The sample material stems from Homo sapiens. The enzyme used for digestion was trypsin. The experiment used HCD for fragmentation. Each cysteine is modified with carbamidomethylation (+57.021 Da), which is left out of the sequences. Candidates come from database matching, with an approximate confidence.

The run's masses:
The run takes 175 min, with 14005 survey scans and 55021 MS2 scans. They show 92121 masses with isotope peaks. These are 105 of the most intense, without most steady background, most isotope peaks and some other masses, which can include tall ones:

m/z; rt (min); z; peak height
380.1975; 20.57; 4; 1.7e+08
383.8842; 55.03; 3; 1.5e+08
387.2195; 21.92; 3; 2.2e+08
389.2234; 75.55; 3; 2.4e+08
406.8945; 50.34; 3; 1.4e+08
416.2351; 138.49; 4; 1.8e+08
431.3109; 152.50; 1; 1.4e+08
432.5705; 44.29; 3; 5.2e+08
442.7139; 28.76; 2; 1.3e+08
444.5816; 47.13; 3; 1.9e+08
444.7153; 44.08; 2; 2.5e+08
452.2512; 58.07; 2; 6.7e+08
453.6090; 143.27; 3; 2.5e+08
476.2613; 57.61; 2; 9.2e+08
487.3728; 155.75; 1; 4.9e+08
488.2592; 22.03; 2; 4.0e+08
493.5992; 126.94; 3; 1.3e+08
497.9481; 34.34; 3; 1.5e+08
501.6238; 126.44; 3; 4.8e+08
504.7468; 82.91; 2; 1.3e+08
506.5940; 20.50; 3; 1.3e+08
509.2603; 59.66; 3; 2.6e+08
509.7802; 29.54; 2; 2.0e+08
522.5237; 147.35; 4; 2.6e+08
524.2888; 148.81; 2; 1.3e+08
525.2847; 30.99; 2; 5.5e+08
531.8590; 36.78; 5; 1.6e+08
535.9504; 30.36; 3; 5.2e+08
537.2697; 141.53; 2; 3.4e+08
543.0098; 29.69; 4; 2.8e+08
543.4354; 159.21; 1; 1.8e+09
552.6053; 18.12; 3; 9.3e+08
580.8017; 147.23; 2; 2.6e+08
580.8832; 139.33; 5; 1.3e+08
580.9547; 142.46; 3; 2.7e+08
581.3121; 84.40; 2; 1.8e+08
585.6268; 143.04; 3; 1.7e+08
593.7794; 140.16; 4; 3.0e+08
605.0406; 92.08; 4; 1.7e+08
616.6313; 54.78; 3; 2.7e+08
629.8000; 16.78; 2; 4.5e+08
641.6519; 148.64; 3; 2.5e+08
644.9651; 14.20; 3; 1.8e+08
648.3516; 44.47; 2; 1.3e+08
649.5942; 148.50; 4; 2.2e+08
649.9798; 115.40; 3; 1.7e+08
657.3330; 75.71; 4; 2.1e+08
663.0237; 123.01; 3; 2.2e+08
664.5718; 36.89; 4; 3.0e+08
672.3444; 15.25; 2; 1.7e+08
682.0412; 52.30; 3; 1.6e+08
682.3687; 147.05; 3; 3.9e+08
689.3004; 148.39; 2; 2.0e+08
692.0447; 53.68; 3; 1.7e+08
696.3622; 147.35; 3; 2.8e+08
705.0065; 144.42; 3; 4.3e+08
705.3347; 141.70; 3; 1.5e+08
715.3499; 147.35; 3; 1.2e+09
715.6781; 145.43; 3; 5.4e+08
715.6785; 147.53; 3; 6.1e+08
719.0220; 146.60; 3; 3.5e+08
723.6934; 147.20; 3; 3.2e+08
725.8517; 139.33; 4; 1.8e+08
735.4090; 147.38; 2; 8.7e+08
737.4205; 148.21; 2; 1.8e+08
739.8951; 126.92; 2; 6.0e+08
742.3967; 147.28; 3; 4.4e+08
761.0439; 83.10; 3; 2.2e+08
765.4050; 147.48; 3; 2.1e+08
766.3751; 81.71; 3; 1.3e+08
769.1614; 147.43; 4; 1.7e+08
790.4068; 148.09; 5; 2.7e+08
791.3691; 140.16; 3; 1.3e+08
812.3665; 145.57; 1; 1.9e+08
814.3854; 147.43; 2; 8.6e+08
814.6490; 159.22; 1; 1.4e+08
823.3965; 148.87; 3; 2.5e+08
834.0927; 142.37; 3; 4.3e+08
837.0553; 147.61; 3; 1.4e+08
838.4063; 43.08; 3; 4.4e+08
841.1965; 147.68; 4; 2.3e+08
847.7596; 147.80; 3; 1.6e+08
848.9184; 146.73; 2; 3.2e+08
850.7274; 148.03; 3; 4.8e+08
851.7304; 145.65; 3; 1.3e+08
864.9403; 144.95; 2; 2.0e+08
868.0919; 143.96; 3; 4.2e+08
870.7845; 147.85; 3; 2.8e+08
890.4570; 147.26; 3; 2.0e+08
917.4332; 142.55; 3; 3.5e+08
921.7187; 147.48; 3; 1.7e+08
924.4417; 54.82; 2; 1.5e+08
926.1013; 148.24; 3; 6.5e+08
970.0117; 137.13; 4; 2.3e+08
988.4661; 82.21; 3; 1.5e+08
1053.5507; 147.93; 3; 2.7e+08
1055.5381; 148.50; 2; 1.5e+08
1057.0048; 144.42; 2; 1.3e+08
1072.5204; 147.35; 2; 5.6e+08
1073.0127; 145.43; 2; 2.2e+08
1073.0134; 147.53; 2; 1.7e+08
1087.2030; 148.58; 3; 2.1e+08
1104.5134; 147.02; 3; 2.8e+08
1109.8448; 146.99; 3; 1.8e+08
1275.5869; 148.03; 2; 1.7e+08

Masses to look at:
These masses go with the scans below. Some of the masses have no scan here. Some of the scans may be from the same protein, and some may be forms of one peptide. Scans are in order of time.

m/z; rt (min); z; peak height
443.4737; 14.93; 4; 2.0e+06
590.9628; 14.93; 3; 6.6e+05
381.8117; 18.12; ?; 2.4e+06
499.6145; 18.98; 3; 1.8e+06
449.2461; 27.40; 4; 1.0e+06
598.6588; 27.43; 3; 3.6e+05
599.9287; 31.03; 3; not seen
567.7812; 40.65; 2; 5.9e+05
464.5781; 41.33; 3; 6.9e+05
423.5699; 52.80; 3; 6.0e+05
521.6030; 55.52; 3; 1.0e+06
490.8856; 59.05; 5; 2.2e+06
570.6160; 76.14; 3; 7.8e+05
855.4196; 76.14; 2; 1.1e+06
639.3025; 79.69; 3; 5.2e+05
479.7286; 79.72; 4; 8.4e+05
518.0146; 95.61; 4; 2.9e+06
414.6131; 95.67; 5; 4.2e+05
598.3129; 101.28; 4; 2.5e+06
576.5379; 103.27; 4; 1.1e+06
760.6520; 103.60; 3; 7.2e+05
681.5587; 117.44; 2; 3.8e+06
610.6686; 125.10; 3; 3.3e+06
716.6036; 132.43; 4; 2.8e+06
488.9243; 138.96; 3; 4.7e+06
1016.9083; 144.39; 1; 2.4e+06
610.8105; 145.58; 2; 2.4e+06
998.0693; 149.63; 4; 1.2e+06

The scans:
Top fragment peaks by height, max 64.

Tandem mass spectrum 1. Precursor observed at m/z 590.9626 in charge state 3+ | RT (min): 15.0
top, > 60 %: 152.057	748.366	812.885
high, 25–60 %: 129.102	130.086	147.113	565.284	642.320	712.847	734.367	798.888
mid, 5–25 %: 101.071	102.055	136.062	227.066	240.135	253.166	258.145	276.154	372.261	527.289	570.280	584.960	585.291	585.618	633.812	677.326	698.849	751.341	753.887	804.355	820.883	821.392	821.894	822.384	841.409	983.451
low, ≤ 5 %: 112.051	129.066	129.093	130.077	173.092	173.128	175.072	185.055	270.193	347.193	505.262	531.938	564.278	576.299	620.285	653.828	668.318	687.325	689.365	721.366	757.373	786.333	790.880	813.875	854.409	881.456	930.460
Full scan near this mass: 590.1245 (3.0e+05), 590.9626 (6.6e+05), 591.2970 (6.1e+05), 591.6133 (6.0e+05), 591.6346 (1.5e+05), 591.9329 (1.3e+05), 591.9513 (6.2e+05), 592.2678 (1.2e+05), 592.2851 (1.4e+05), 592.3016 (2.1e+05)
Matches:
- IRQEDAQGPRDSAAEK [99%]
Labelled peaks: 101.071 is Q immonium; 102.055 is E immonium; 129.102 is y1-H2O; 130.086 is y1-NH3; 147.113 is y1; 253.166 is b2-NH3; 258.145 is y2-H2O; 270.193 is b2; 276.154 is y2; 347.193 is y3; 505.262 is y5; 527.289 is b4; 565.284 is y11++; 576.299 is b10++; 584.960 is p-H2O+++; 585.291 is p-NH3+++; 620.285 is y6; 633.812 is b11++; 642.320 is b5; 668.318 is b12-H2O++; 677.326 is b12++; 687.325 is y13++; 712.847 is b13++; 748.366 is b14++; 751.341 is y14++; 812.885 is b15++; 820.883 is y15-NH3++; 841.409 is b7; 930.460 is y9

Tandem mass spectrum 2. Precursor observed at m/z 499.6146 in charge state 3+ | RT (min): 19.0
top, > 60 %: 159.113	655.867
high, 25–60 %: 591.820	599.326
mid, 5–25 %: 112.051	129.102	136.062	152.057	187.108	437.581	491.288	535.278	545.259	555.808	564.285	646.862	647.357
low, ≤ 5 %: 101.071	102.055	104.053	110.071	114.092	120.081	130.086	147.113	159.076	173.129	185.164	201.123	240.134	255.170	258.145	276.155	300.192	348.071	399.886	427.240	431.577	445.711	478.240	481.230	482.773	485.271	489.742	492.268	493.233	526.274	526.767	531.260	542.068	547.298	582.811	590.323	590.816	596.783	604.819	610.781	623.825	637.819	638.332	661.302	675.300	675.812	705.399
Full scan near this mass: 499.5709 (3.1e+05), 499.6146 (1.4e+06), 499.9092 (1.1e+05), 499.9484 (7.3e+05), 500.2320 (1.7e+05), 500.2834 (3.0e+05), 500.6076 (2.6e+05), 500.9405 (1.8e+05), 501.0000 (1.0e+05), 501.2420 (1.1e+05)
Matches:
- SVLSEGHQRTVRK [99%]
Labelled peaks: 101.071 is Q immonium; 102.055 is E immonium; 110.071 is H immonium; 129.102 is y1-H2O; 130.086 is y1-NH3; 147.113 is y1; 159.113 is a2; 173.129 is internal LS-CO; 187.108 is b2; 201.123 is internal LS; 300.192 is b3; 399.886 is y10+++; 437.581 is y11+++; 482.773 is y8-NH3++; 491.288 is y8++; 547.298 is y9-NH3++; 555.808 is y9++; 590.323 is y10-H2O++; 590.816 is y10-NH3++; 599.326 is y10++; 646.862 is y11-H2O++; 647.357 is y11-NH3++; 655.867 is y11++; 705.399 is y12++

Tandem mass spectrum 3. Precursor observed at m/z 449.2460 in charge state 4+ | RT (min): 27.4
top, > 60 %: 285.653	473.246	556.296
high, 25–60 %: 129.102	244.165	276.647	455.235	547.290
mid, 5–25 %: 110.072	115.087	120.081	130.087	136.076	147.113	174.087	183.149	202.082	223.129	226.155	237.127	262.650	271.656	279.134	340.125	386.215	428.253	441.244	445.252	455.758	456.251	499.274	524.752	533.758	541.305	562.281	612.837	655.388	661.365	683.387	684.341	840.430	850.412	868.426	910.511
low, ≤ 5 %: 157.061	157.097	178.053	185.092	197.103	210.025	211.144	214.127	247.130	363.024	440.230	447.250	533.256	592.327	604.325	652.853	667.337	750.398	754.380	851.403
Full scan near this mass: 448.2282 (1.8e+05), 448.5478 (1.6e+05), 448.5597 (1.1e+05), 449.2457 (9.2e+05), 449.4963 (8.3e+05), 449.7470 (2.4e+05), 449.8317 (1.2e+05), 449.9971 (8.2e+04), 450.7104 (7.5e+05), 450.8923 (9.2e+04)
Matches:
- GRTASPINSPARGTPSPK [99%]
Labelled peaks: 129.102 is y1-H2O; 130.087 is y1-NH3; 147.113 is y1; 157.097 is y3-H2O++; 174.087 is internal NS-CO; 183.149 is internal PI-CO; 185.092 is internal SP; 197.103 is b2-NH3; 202.082 is internal NS; 211.144 is internal PI; 214.127 is b2; 226.155 is y2-H2O; 237.127 is b5++; 244.165 is y2; 276.647 is b6-H2O++; 285.653 is b6++; 386.215 is b4; 428.253 is y4; 441.244 is y13+++; 445.252 is a5; 447.250 is y9-NH3++; 455.235 is b5-H2O; 455.758 is y9++; 473.246 is b5; 499.274 is y10++; 547.290 is y11-H2O++; 556.296 is y11++; 604.325 is y12-NH3++; 612.837 is y12++; 652.853 is y13-NH3++; 655.388 is a7; 661.365 is y13++; 683.387 is b7; 910.511 is y9

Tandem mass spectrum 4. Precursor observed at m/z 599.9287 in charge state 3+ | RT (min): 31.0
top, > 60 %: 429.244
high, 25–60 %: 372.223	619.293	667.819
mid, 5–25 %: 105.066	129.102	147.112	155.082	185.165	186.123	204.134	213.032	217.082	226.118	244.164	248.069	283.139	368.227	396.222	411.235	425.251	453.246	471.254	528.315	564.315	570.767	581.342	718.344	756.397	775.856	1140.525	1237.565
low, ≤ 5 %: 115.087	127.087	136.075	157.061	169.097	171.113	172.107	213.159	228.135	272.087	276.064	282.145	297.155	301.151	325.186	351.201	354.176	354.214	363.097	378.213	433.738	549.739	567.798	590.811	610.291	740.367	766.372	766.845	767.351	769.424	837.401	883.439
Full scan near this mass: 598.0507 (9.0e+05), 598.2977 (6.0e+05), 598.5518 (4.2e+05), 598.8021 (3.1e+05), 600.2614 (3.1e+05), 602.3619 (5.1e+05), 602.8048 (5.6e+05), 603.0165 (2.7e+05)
Matches:
- SCDTPPPCPRCPEPK [99%]
Labelled peaks: 129.102 is y1-H2O; 147.112 is y1; 244.164 is y2; 248.069 is b2; 363.097 is b3; 570.767 is y9++; 610.291 is y10-H2O++; 619.293 is y10++; 667.819 is y11++; 718.344 is y12++; 766.845 is y13-H2O++; 767.351 is y13-NH3++; 775.856 is y13++; 883.439 is y7; 1140.525 is y9

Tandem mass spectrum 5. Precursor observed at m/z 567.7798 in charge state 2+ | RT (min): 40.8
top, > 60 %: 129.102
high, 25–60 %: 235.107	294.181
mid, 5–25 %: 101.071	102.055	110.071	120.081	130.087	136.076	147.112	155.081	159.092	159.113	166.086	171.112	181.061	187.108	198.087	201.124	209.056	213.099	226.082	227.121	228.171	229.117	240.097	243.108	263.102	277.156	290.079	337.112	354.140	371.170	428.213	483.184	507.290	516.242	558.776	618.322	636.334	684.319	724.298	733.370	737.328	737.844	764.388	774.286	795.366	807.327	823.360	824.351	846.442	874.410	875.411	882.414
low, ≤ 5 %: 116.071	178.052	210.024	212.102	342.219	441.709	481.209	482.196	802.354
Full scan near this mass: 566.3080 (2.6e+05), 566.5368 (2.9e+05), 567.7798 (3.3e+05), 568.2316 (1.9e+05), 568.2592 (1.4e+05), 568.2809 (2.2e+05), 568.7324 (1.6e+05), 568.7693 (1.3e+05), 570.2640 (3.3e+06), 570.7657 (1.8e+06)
Matches:
- QNQQENVKF [99%]
Labelled peaks: 101.071 is a1; 102.055 is E immonium; 120.081 is F immonium; 166.086 is y1; 226.082 is b2-NH3; 243.108 is b2; 277.156 is y2-NH3; 294.181 is y2; 354.140 is b3-NH3; 371.170 is b3; 481.209 is b4-H2O; 482.196 is b4-NH3; 507.290 is y4; 558.776 is p-H2O++; 618.322 is y5-H2O; 636.334 is y5; 724.298 is b6-H2O; 764.388 is y6; 823.360 is b7-H2O; 824.351 is b7-NH3

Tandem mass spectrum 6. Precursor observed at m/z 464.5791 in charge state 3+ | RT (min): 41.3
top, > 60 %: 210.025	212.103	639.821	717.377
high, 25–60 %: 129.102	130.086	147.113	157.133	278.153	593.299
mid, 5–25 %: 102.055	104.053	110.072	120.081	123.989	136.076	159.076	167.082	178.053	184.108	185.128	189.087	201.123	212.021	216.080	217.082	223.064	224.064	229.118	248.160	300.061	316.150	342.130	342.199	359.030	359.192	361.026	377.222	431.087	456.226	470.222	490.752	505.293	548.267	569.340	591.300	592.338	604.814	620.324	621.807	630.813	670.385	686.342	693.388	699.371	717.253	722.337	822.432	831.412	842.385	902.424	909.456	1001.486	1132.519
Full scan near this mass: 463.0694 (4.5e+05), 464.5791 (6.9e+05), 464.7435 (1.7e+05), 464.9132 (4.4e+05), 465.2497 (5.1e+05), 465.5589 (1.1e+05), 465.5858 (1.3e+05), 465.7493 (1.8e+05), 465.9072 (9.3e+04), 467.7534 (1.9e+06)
Matches:
- LPRTTTESEVMK [99%]
Labelled peaks: 102.055 is E immonium; 104.053 is M immonium; 129.102 is y1-H2O; 130.086 is y1-NH3; 147.113 is y1; 278.153 is y2; 316.150 is internal SEV; 377.222 is y3; 569.340 is b5; 591.300 is y10++; 593.299 is y5; 630.813 is y11-H2O++; 639.821 is y11++; 670.385 is b6; 686.342 is internal PRTTTE; 722.337 is y6

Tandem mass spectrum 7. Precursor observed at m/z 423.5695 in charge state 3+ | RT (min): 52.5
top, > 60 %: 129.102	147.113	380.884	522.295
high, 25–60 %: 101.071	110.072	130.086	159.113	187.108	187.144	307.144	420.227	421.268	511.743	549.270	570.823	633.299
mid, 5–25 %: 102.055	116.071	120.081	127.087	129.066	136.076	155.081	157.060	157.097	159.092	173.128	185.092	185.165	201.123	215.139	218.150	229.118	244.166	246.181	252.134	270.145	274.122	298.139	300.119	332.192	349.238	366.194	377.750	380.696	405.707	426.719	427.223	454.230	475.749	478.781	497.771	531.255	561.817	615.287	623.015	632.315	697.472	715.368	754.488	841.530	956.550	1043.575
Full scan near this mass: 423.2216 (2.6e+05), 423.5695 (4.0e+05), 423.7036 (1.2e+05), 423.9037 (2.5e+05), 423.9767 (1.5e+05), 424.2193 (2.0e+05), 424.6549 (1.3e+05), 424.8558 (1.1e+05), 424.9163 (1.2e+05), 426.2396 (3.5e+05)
Matches:
- GAPSDSGPLRIAK [99%]
Labelled peaks: 101.071 is a2; 129.066 is b2; 129.102 is y1-H2O; 130.086 is y1-NH3; 147.113 is y1; 201.123 is y2-NH3; 218.150 is y2; 300.119 is internal PSD; 349.238 is y6++; 377.750 is y7++; 380.884 is y11+++; 421.268 is y8++; 478.781 is y9++; 522.295 is y10++; 561.817 is y11-H2O++; 570.823 is y11++; 697.472 is y6; 754.488 is y7; 841.530 is y8; 956.550 is y9; 1043.575 is y10

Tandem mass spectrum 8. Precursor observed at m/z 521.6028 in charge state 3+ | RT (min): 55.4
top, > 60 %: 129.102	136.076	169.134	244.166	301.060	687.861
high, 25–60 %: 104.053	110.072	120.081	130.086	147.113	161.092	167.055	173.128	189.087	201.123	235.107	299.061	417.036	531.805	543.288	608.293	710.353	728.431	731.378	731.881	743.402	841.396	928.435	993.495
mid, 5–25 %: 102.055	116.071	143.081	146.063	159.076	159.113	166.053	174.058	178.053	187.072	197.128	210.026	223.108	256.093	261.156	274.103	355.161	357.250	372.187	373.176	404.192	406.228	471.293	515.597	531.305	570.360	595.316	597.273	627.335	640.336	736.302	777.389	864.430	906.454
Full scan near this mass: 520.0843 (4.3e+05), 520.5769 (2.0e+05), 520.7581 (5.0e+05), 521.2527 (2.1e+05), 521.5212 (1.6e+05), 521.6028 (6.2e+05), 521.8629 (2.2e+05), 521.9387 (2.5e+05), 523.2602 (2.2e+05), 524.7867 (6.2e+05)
Matches:
- TSGSRCSVSAVNLPK [99%]
Labelled peaks: 129.102 is y1-H2O; 130.086 is y1-NH3; 147.113 is y1; 161.092 is a2; 189.087 is b2; 244.166 is y2; 357.250 is y3; 372.187 is internal SAVN; 471.293 is y4; 515.597 is p-H2O+++; 570.360 is y5; 687.861 is y13++; 728.431 is y7; 731.378 is y14++; 731.881 is y14++ M+1; 736.302 is b7

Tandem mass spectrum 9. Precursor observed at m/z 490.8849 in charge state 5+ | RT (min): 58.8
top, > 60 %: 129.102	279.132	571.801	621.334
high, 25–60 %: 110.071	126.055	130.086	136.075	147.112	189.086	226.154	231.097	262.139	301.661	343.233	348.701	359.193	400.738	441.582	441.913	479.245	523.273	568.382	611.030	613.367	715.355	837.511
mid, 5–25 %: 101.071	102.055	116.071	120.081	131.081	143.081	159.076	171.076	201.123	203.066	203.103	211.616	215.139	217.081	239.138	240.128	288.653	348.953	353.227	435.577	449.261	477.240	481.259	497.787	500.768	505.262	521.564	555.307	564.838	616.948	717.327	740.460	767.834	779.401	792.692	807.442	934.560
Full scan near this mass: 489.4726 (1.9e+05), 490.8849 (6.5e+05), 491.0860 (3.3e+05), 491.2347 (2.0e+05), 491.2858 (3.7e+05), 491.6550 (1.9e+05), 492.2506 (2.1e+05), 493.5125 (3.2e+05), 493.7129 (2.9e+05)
Matches:
- RAHGTPPPVSPKPPPPPTAPKPVK [99%]
Labelled peaks: 110.071 is H immonium; 129.102 is y1-H2O; 130.086 is y1-NH3; 147.112 is y1; 203.103 is b4-NH3++; 211.616 is b4++; 262.139 is b5++; 301.661 is b6-H2O++; 343.233 is y3; 359.193 is b7++; 441.582 is b13+++; 441.913 is b13+++ M+1; 500.768 is b10++; 505.262 is b5-H2O; 523.273 is b5; 564.838 is y11++; 568.382 is y5; 611.030 is y18+++; 613.367 is y12++; 740.460 is y7; 807.442 is b16++; 837.511 is y8; 934.560 is y9

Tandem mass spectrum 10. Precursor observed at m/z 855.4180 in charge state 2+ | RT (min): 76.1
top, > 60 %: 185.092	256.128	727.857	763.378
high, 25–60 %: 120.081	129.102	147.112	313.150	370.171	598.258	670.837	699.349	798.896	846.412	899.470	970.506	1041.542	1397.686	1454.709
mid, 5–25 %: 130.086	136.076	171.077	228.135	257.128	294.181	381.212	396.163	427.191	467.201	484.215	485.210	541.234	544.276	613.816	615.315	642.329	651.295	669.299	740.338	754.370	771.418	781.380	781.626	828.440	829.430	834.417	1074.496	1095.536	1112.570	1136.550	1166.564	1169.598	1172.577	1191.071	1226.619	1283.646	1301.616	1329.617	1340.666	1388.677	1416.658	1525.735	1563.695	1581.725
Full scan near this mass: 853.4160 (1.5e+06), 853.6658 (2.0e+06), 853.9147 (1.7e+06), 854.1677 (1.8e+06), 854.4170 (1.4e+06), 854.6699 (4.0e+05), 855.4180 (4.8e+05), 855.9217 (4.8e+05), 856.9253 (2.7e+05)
Matches:
- (+42.01)-AAAGGGGGGAAAAGRAYSFK [99%]
Labelled peaks: 120.081 is F immonium; 129.102 is y1-H2O; 130.086 is y1-NH3; 136.076 is Y immonium; 147.112 is y1; 185.092 is b2; 228.135 is a3; 256.128 is b3; 294.181 is y2; 313.150 is b4; 370.171 is b5; 381.212 is y3; 427.191 is b6; 484.215 is b7; 541.234 is b8; 544.276 is y4; 598.258 is b9; 613.816 is y13++; 615.315 is y5; 642.329 is y14++; 669.299 is b10; 670.837 is y15++; 699.349 is y16++; 727.857 is y17++; 740.338 is b11; 754.370 is y18-H2O++; 763.378 is y18++; 771.418 is y6; 798.896 is y19++; 828.440 is y7; 846.412 is p-H2O++; 899.470 is y8; 970.506 is y9; 1041.542 is y10; 1095.536 is b15; 1112.570 is y11; 1166.564 is b16; 1169.598 is y12; 1226.619 is y13; 1283.646 is y14; 1329.617 is b17; 1340.666 is y15; 1397.686 is y16; 1416.658 is b18; 1454.709 is y17; 1525.735 is y18

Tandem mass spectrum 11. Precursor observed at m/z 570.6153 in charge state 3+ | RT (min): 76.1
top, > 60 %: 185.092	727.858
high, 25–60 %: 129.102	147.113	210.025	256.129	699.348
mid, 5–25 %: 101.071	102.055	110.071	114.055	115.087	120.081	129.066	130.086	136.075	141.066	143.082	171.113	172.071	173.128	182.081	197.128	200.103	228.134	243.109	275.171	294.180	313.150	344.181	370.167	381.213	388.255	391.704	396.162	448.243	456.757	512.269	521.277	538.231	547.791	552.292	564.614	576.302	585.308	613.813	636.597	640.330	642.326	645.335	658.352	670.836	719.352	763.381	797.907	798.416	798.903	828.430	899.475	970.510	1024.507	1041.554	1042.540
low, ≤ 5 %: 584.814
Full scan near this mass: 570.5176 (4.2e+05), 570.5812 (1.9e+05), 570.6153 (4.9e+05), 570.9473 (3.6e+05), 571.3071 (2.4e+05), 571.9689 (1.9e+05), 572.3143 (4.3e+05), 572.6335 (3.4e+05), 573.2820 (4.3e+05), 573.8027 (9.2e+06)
The same neutral mass as scan 10, in a different charge state and at about the same time. The peaks in common include that scan's y10, y13++, y14++, y15++, y16++, y17++, y18++ and y19++.
Matches:
- (+42.01)-AAAGGGGGGAAAAGRAYSFK [99%]
Labelled peaks: 101.071 is internal AG-CO; 114.055 is b1; 115.087 is internal AA-CO; 120.081 is F immonium; 129.066 is internal AG; 129.102 is y1-H2O; 130.086 is y1-NH3; 136.075 is Y immonium; 143.082 is internal AA; 147.113 is y1; 172.071 is internal GGG; 185.092 is b2; 200.103 is internal AAG; 228.134 is a3; 243.109 is internal AGGG; 256.129 is b3; 294.180 is y2; 313.150 is b4; 370.167 is b5; 381.213 is y3; 512.269 is y10-H2O++; 521.277 is y10++; 547.791 is y11-H2O++; 564.614 is p-H2O+++; 576.302 is y12-H2O++; 585.308 is y12++; 613.813 is y13++; 642.326 is y14++; 670.836 is y15++; 699.348 is y16++; 719.352 is y17-NH3++; 727.858 is y17++; 763.381 is y18++; 798.903 is y19++; 828.430 is y7; 899.475 is y8; 970.510 is y9; 1024.507 is y10-NH3; 1041.554 is y10

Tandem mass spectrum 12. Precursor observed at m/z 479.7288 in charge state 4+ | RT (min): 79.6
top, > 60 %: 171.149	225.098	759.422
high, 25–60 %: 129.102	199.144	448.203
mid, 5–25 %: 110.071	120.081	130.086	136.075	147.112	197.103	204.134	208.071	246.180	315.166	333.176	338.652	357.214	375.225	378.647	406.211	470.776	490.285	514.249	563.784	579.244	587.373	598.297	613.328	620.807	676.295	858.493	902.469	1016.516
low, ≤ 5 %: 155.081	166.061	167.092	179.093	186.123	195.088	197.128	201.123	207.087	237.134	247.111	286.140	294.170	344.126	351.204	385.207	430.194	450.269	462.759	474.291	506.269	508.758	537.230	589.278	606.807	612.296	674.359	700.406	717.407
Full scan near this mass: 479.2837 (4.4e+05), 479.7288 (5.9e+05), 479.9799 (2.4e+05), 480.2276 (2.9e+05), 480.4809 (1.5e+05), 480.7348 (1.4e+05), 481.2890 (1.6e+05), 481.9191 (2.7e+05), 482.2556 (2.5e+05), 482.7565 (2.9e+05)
Matches:
- SHPGPVVHISDNPMDEGK [99%]
Labelled peaks: 110.071 is H immonium; 129.102 is y1-H2O; 130.086 is y1-NH3; 147.112 is y1; 167.092 is y3++; 186.123 is y2-H2O; 197.103 is a2; 204.134 is y2; 207.087 is b2-H2O; 225.098 is b2; 315.166 is y3-H2O; 333.176 is y3; 338.652 is y6++; 344.126 is internal PMD; 351.204 is internal PGPV; 406.211 is b8++; 430.194 is y4-H2O; 448.203 is y4; 450.269 is internal PGPVV; 462.759 is b9++; 506.269 is b10++; 563.784 is b11++; 579.244 is y5; 612.296 is b12-NH3++; 620.807 is b12++; 674.359 is b7; 676.295 is y6

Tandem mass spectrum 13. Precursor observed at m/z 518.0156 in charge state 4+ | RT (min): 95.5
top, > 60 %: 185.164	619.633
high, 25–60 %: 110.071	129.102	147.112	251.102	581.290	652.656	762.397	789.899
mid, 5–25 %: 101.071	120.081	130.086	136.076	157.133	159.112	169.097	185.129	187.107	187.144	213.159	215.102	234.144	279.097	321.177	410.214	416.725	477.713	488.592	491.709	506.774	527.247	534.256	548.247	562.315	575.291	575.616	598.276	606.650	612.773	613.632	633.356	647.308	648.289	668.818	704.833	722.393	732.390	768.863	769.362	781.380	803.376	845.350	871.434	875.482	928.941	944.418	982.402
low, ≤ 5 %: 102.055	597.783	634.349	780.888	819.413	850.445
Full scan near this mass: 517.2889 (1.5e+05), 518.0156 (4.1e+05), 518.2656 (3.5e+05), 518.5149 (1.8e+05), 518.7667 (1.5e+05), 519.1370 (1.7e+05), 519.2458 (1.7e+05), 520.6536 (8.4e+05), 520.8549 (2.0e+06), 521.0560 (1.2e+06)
Matches:
- LVDYDSARHHLEALQSSK [99%]
Labelled peaks: 101.071 is Q immonium; 102.055 is E immonium; 110.071 is H immonium; 129.102 is y1-H2O; 130.086 is y1-NH3; 136.076 is Y immonium; 147.112 is y1; 157.133 is internal AL-CO; 185.129 is internal AL; 185.164 is a2; 187.107 is internal VD-CO; 213.159 is b2; 215.102 is internal VD; 234.144 is y2; 251.102 is internal DY-CO; 279.097 is internal DY; 321.177 is y3; 488.592 is y13+++; 506.774 is y9++; 562.315 is y5; 581.290 is y15+++; 597.783 is b10++; 619.633 is y16+++; 633.356 is y6; 652.656 is y17+++; 732.390 is y13++; 762.397 is y7; 780.888 is y14-H2O++; 781.380 is y14-NH3++; 789.899 is y14++; 871.434 is y15++; 875.482 is y8; 928.941 is y16++

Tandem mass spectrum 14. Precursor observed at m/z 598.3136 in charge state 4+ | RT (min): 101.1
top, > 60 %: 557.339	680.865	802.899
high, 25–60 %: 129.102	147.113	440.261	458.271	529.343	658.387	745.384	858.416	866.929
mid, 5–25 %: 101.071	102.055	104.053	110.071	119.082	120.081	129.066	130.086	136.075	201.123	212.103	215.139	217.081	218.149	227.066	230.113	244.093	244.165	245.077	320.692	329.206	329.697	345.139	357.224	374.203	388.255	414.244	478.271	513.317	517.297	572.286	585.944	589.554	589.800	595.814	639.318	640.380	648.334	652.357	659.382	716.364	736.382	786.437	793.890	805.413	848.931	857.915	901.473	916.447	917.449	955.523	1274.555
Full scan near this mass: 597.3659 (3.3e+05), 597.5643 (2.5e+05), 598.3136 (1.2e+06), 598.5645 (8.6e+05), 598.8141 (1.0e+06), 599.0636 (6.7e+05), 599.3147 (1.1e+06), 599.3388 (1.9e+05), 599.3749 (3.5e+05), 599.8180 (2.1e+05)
Matches:
- RSITVTQDEGIRPSTTMEGLAK [99%]
Labelled peaks: 101.071 is Q immonium; 102.055 is E immonium; 104.053 is M immonium; 129.102 is y1-H2O; 130.086 is y1-NH3; 147.113 is y1; 201.123 is y2-NH3; 212.103 is internal TQ-H2O; 215.139 is internal IT; 217.081 is internal DE-CO; 218.149 is y2; 227.066 is internal DE-H2O; 230.113 is internal TQ; 244.093 is internal QD; 245.077 is internal DE; 320.692 is b6-H2O++; 329.697 is b6++; 345.139 is internal TQD; 357.224 is b3; 388.255 is y4; 440.261 is b4-H2O; 458.271 is b4; 517.297 is y5; 529.343 is a5; 557.339 is b5; 595.814 is y11++; 640.380 is b6-H2O; 648.334 is y6; 652.357 is y12++; 658.387 is b6; 680.865 is y13++; 716.364 is y20+++; 736.382 is y14-H2O++; 745.384 is y14++; 786.437 is b7; 793.890 is y15-H2O++; 802.899 is y15++; 857.915 is y16-H2O++; 858.416 is y16-NH3++; 866.929 is y16++; 901.473 is b8; 917.449 is y17++

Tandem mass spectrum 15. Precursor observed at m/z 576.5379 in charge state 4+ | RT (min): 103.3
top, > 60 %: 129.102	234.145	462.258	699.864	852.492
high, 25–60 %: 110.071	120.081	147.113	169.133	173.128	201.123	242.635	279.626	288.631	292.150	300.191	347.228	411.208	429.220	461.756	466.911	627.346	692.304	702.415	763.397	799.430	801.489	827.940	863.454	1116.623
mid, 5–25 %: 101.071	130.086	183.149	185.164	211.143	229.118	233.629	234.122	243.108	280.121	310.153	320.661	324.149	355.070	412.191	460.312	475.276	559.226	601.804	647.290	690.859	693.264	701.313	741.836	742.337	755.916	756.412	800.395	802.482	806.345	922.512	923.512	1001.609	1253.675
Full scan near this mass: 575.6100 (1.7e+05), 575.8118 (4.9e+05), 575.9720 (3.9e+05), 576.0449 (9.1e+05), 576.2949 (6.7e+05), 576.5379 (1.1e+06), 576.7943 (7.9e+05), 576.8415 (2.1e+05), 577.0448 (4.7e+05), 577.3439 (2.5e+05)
Matches:
- GCFQAEIVPVTTTVHDDKGTK [90%]
Labelled peaks: 101.071 is Q immonium; 110.071 is H immonium; 120.081 is F immonium; 129.102 is y1-H2O; 130.086 is y1-NH3; 147.113 is y1; 466.911 is y13+++; 601.804 is y11++; 690.859 is y13-H2O++; 693.264 is b6; 699.864 is y13++; 800.395 is y7; 806.345 is b7

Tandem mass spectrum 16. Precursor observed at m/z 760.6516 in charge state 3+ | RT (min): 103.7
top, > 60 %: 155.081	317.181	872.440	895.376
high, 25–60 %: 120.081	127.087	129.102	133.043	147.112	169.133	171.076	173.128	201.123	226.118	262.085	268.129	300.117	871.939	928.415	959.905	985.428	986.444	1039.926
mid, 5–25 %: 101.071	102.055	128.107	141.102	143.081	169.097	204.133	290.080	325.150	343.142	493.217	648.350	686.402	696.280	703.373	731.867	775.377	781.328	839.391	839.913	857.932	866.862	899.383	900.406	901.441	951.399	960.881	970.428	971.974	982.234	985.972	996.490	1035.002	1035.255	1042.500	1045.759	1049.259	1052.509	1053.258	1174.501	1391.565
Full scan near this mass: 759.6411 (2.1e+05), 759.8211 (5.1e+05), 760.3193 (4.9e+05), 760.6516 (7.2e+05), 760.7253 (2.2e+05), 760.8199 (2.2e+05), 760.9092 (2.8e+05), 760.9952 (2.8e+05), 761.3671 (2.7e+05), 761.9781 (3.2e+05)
Matches:
- VTCEGGNGLGCGFAFCRECK selected as M+1 [99%]
Labelled peaks: 102.055 is E immonium; 120.081 is F immonium; 129.102 is y1-H2O; 133.043 is C(cam) immonium; 147.112 is y1; 173.128 is a2; 201.123 is b2; 343.142 is b3-H2O; 696.280 is y11++; 781.328 is y13++; 866.862 is y15++; 895.376 is y16++; 899.383 is y6; 951.399 is y17-NH3++; 959.905 is y17++; 970.428 is y7; 1039.926 is y18++; 1174.501 is y9; 1391.565 is y11

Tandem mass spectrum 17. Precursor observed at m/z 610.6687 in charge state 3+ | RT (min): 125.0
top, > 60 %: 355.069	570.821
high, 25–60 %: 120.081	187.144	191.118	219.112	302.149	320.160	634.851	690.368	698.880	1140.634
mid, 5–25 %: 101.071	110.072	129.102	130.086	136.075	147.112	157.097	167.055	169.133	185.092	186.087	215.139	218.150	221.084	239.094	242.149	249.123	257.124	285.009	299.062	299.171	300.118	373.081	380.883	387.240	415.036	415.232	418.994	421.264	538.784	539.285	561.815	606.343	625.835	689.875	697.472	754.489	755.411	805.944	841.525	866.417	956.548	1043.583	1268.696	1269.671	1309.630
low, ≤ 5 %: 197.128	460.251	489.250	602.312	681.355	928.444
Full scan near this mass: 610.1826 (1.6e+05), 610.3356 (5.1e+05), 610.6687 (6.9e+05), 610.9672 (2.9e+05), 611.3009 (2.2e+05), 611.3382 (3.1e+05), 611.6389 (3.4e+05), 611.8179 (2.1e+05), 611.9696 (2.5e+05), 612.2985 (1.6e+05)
Matches:
- AFTIQGAPSDSGPLRIAK selected as M+1 [99%]
Labelled peaks: 101.071 is Q immonium; 120.081 is F immonium; 129.102 is y1-H2O; 130.086 is y1-NH3; 147.112 is y1; 157.097 is internal PS-CO; 185.092 is internal PS; 186.087 is internal QG; 187.144 is internal TI-CO; 191.118 is a2; 197.128 is internal TI-H2O; 215.139 is internal TI; 218.150 is y2; 219.112 is b2; 242.149 is internal IQ; 249.123 is internal FT; 257.124 is internal QGA; 299.171 is internal IQG; 300.118 is internal PSD; 302.149 is b3-H2O; 320.160 is b3; 415.232 is b4-H2O; 421.264 is y8++; 561.815 is y11-H2O++; 570.821 is y11++; 606.343 is y12++; 634.851 is y13++; 689.875 is y14-H2O++; 690.368 is y14-NH3++; 697.472 is y6; 698.880 is y14++; 754.489 is y7; 805.944 is y16++; 841.525 is y8; 956.548 is y9; 1043.583 is y10; 1140.634 is y11; 1268.696 is y13

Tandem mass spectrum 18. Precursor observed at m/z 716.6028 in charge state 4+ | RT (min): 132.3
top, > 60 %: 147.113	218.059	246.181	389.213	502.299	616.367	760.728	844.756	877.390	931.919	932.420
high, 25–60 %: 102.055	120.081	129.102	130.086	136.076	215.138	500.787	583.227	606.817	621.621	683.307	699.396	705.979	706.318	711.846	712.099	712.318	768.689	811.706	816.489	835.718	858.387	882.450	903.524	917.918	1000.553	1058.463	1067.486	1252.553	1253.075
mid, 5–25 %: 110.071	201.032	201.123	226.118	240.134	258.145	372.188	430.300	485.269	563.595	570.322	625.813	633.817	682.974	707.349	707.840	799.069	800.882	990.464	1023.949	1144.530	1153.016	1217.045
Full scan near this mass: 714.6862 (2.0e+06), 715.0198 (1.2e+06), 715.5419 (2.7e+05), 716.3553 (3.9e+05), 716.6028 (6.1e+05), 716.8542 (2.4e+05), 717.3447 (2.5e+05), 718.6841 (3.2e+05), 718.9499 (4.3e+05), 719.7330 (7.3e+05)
Matches:
- GCIHDNRTGNDRVGYFPSSLGEAIVK selected as M+1 [99%]
Labelled peaks: 102.055 is E immonium; 110.071 is H immonium; 120.081 is F immonium; 129.102 is y1-H2O; 130.086 is y1-NH3; 136.076 is Y immonium; 147.113 is y1; 201.123 is internal SL; 218.059 is b2; 240.134 is internal SLG-H2O; 246.181 is y2; 258.145 is internal SLG; 430.300 is y4; 500.787 is y10++; 583.227 is b5; 616.367 is y6; 621.621 is b16+++; 633.817 is y23++++; 682.974 is b18+++; 683.307 is b18+++ M+1; 711.846 is p-H2O++++; 712.099 is p-NH3++++; 760.728 is y21+++; 768.689 is b21+++; 799.069 is y22+++; 811.706 is b22+++; 816.489 is y8; 844.756 is y23+++; 858.387 is b15++; 882.450 is y24+++; 903.524 is y9; 931.919 is b16++; 932.420 is b16++ M+1; 1000.553 is y10; 1023.949 is b18++; 1058.463 is b19-H2O++; 1067.486 is b19++; 1217.045 is b22++; 1252.553 is b23++

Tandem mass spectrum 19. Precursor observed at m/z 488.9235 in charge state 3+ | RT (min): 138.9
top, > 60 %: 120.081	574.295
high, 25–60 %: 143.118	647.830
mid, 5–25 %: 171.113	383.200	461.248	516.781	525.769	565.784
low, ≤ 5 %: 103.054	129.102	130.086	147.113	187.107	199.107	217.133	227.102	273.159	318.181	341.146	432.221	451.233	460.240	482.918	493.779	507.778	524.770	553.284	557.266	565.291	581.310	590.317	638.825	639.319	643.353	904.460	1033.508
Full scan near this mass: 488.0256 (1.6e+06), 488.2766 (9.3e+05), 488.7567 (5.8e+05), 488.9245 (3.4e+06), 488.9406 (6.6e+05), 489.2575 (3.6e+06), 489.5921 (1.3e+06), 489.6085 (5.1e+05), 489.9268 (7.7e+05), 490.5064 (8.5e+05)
Matches:
- GLFPENFTRRLD [90%]
Labelled peaks: 120.081 is F immonium; 143.118 is a2; 171.113 is b2; 199.107 is internal PE-CO; 227.102 is internal PE; 318.181 is b3; 341.146 is internal PEN; 383.200 is y9+++; 432.221 is y10+++; 461.248 is y7++; 482.918 is p-H2O+++; 525.769 is y8++; 565.291 is y9-H2O++; 565.784 is y9-NH3++; 574.295 is y9++; 638.825 is y10-H2O++; 639.319 is y10-NH3++; 643.353 is y5-NH3; 647.830 is y10++; 904.460 is y7-NH3; 1033.508 is y8-NH3

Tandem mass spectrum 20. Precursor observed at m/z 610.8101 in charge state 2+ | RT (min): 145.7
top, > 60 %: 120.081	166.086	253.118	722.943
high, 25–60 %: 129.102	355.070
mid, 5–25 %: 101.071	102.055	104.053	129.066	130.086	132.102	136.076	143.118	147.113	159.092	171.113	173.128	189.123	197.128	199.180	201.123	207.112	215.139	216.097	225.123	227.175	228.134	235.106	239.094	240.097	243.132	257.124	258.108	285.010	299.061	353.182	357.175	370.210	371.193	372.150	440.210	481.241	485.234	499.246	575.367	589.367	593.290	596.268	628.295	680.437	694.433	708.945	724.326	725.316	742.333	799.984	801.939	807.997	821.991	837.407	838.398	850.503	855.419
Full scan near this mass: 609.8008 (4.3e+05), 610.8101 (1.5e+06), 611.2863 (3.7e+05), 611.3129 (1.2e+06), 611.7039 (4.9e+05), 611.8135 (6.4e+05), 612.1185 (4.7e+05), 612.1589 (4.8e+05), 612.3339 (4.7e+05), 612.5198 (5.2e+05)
Matches:
- ELQQENIISF [99%]
Labelled peaks: 101.071 is Q immonium; 102.055 is a1; 120.081 is F immonium; 166.086 is y1; 173.128 is internal IS-CO; 199.180 is internal II-CO; 201.123 is internal IS; 215.139 is a2; 225.123 is b2-H2O; 227.175 is internal II; 228.134 is internal NI; 235.106 is y2-H2O; 240.097 is internal QE-H2O; 243.132 is b2; 253.118 is y2; 257.124 is internal QQ; 258.108 is internal QE; 353.182 is b3-H2O; 357.175 is internal ENI; 370.210 is internal LQQ; 371.193 is b3; 372.150 is internal QEN; 481.241 is b4-H2O; 485.234 is internal QENI; 499.246 is b4; 628.295 is b5; 724.326 is b6-H2O; 725.316 is b6-NH3; 742.333 is b6; 837.407 is b7-H2O; 838.398 is b7-NH3; 855.419 is b7

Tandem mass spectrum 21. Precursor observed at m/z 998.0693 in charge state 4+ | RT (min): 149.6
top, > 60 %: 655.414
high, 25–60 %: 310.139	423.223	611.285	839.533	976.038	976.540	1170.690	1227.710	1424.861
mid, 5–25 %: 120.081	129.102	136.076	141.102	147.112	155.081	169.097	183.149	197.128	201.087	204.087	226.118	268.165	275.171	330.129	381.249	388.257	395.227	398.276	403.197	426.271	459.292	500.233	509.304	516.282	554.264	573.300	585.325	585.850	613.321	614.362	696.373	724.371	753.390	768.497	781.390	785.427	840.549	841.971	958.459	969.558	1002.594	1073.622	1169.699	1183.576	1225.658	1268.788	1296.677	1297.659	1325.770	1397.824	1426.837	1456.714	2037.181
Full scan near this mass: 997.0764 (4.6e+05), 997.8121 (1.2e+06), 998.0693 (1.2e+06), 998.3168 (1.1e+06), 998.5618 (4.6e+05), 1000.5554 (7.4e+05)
Matches:
- AEELGLPILGVLRSYAVVGVPPDIMGIGPAYAIPVALQK selected as M+2 [99%]
Labelled peaks: 129.102 is y1-H2O; 136.076 is Y immonium; 141.102 is internal PA-CO; 147.112 is y1; 155.081 is internal GP; 169.097 is internal PA; 197.128 is internal VP; 201.087 is b2; 226.118 is internal GPA; 268.165 is internal GLP; 275.171 is y2; 310.139 is internal PPD; 330.129 is b3; 381.249 is internal LGLP; 388.257 is y3; 403.197 is internal PAYA; 423.223 is internal PPDI; 459.292 is y4; 500.233 is b5; 509.304 is internal PVALQ; 516.282 is internal PAYAI; 554.264 is internal PPDIM; 585.325 is a6; 585.850 is y11++; 611.285 is internal PPDIMG; 613.321 is b6; 614.362 is y12++; 655.414 is y6; 768.497 is y7; 839.533 is y8; 841.971 is b16++; 969.558 is b19++; 976.038 is y19++; 976.540 is y19++ M+1; 1002.594 is y9; 1073.622 is y10; 1170.690 is y11; 1227.710 is y12; 1397.824 is y14; 2037.181 is b20

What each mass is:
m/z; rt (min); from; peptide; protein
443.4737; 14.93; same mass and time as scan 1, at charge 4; IRQEDAQGPRDSAAEK; CASKIN1
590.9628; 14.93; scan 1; IRQEDAQGPRDSAAEK; CASKIN1
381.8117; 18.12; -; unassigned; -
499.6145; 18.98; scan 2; SVLSEGHQRTVRK; CIAO1
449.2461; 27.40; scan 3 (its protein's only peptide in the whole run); GRTASPINSPARGTPSPK; FSD1 (rests on one peptide)
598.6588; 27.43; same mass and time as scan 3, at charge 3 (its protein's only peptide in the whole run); GRTASPINSPARGTPSPK; FSD1 (rests on one peptide)
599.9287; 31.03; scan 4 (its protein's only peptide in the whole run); SCDTPPPCPRCPEPK; IGHG3 (rests on one peptide)
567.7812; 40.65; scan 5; QNQQENVKF; CASKIN1
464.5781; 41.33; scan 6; LPRTTTESEVMK; MTHFD1
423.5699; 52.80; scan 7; GAPSDSGPLRIAK; AMPH
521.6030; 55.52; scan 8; TSGSRCSVSAVNLPK; MAP7D1
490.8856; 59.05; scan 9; RAHGTPPPVSPKPPPPPTAPKPVK; CASKIN1
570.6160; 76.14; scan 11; (+42.01)-AAAGGGGGGAAAAGRAYSFK; RAB21
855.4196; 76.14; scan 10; (+42.01)-AAAGGGGGGAAAAGRAYSFK; RAB21
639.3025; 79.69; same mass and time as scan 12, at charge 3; SHPGPVVHISDNPMDEGK; STXBP5
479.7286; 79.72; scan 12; SHPGPVVHISDNPMDEGK; STXBP5
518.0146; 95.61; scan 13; LVDYDSARHHLEALQSSK; AMPH
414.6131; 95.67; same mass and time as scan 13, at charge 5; LVDYDSARHHLEALQSSK; AMPH
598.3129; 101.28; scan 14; RSITVTQDEGIRPSTTMEGLAK; ACAA1
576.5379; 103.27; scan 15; GCFQAEIVPVTTTVHDDKGTK; ACAA1
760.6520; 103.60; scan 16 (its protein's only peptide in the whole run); VTCEGGNGLGCGFAFCRECK selected as M+1; PRKN (rests on one peptide)
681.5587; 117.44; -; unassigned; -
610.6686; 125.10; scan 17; AFTIQGAPSDSGPLRIAK selected as M+1; AMPH
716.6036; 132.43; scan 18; GCIHDNRTGNDRVGYFPSSLGEAIVK selected as M+1; CASKIN1
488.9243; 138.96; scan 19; GLFPENFTRRLD; AMPH
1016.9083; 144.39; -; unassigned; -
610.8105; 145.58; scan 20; ELQQENIISF; AMPH
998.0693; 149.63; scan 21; AEELGLPILGVLRSYAVVGVPPDIMGIGPAYAIPVALQK selected as M+2; ACAA1

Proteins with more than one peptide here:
- Scans 1, 5, 9 and 18: 4 peptides of Caskin-1 (CASKIN1, Q8WXD9). These scans cover residues 322-347, 1132-1140, 1262-1285 and 1391-1406 of its 1431 residues.
- Scans 7, 13, 17, 19 and 20: 5 peptides of Amphiphysin (AMPH, P49418). These scans cover residues 142-159, 242-259, 314-323 and 684-695 of its 695 residues.
- Scans 14, 15 and 21: 3 peptides of 3-ketoacyl-CoA thiolase, peroxisomal (ACAA1, P09110). These scans cover residues 217-259 and 293-331 of its 424 residues.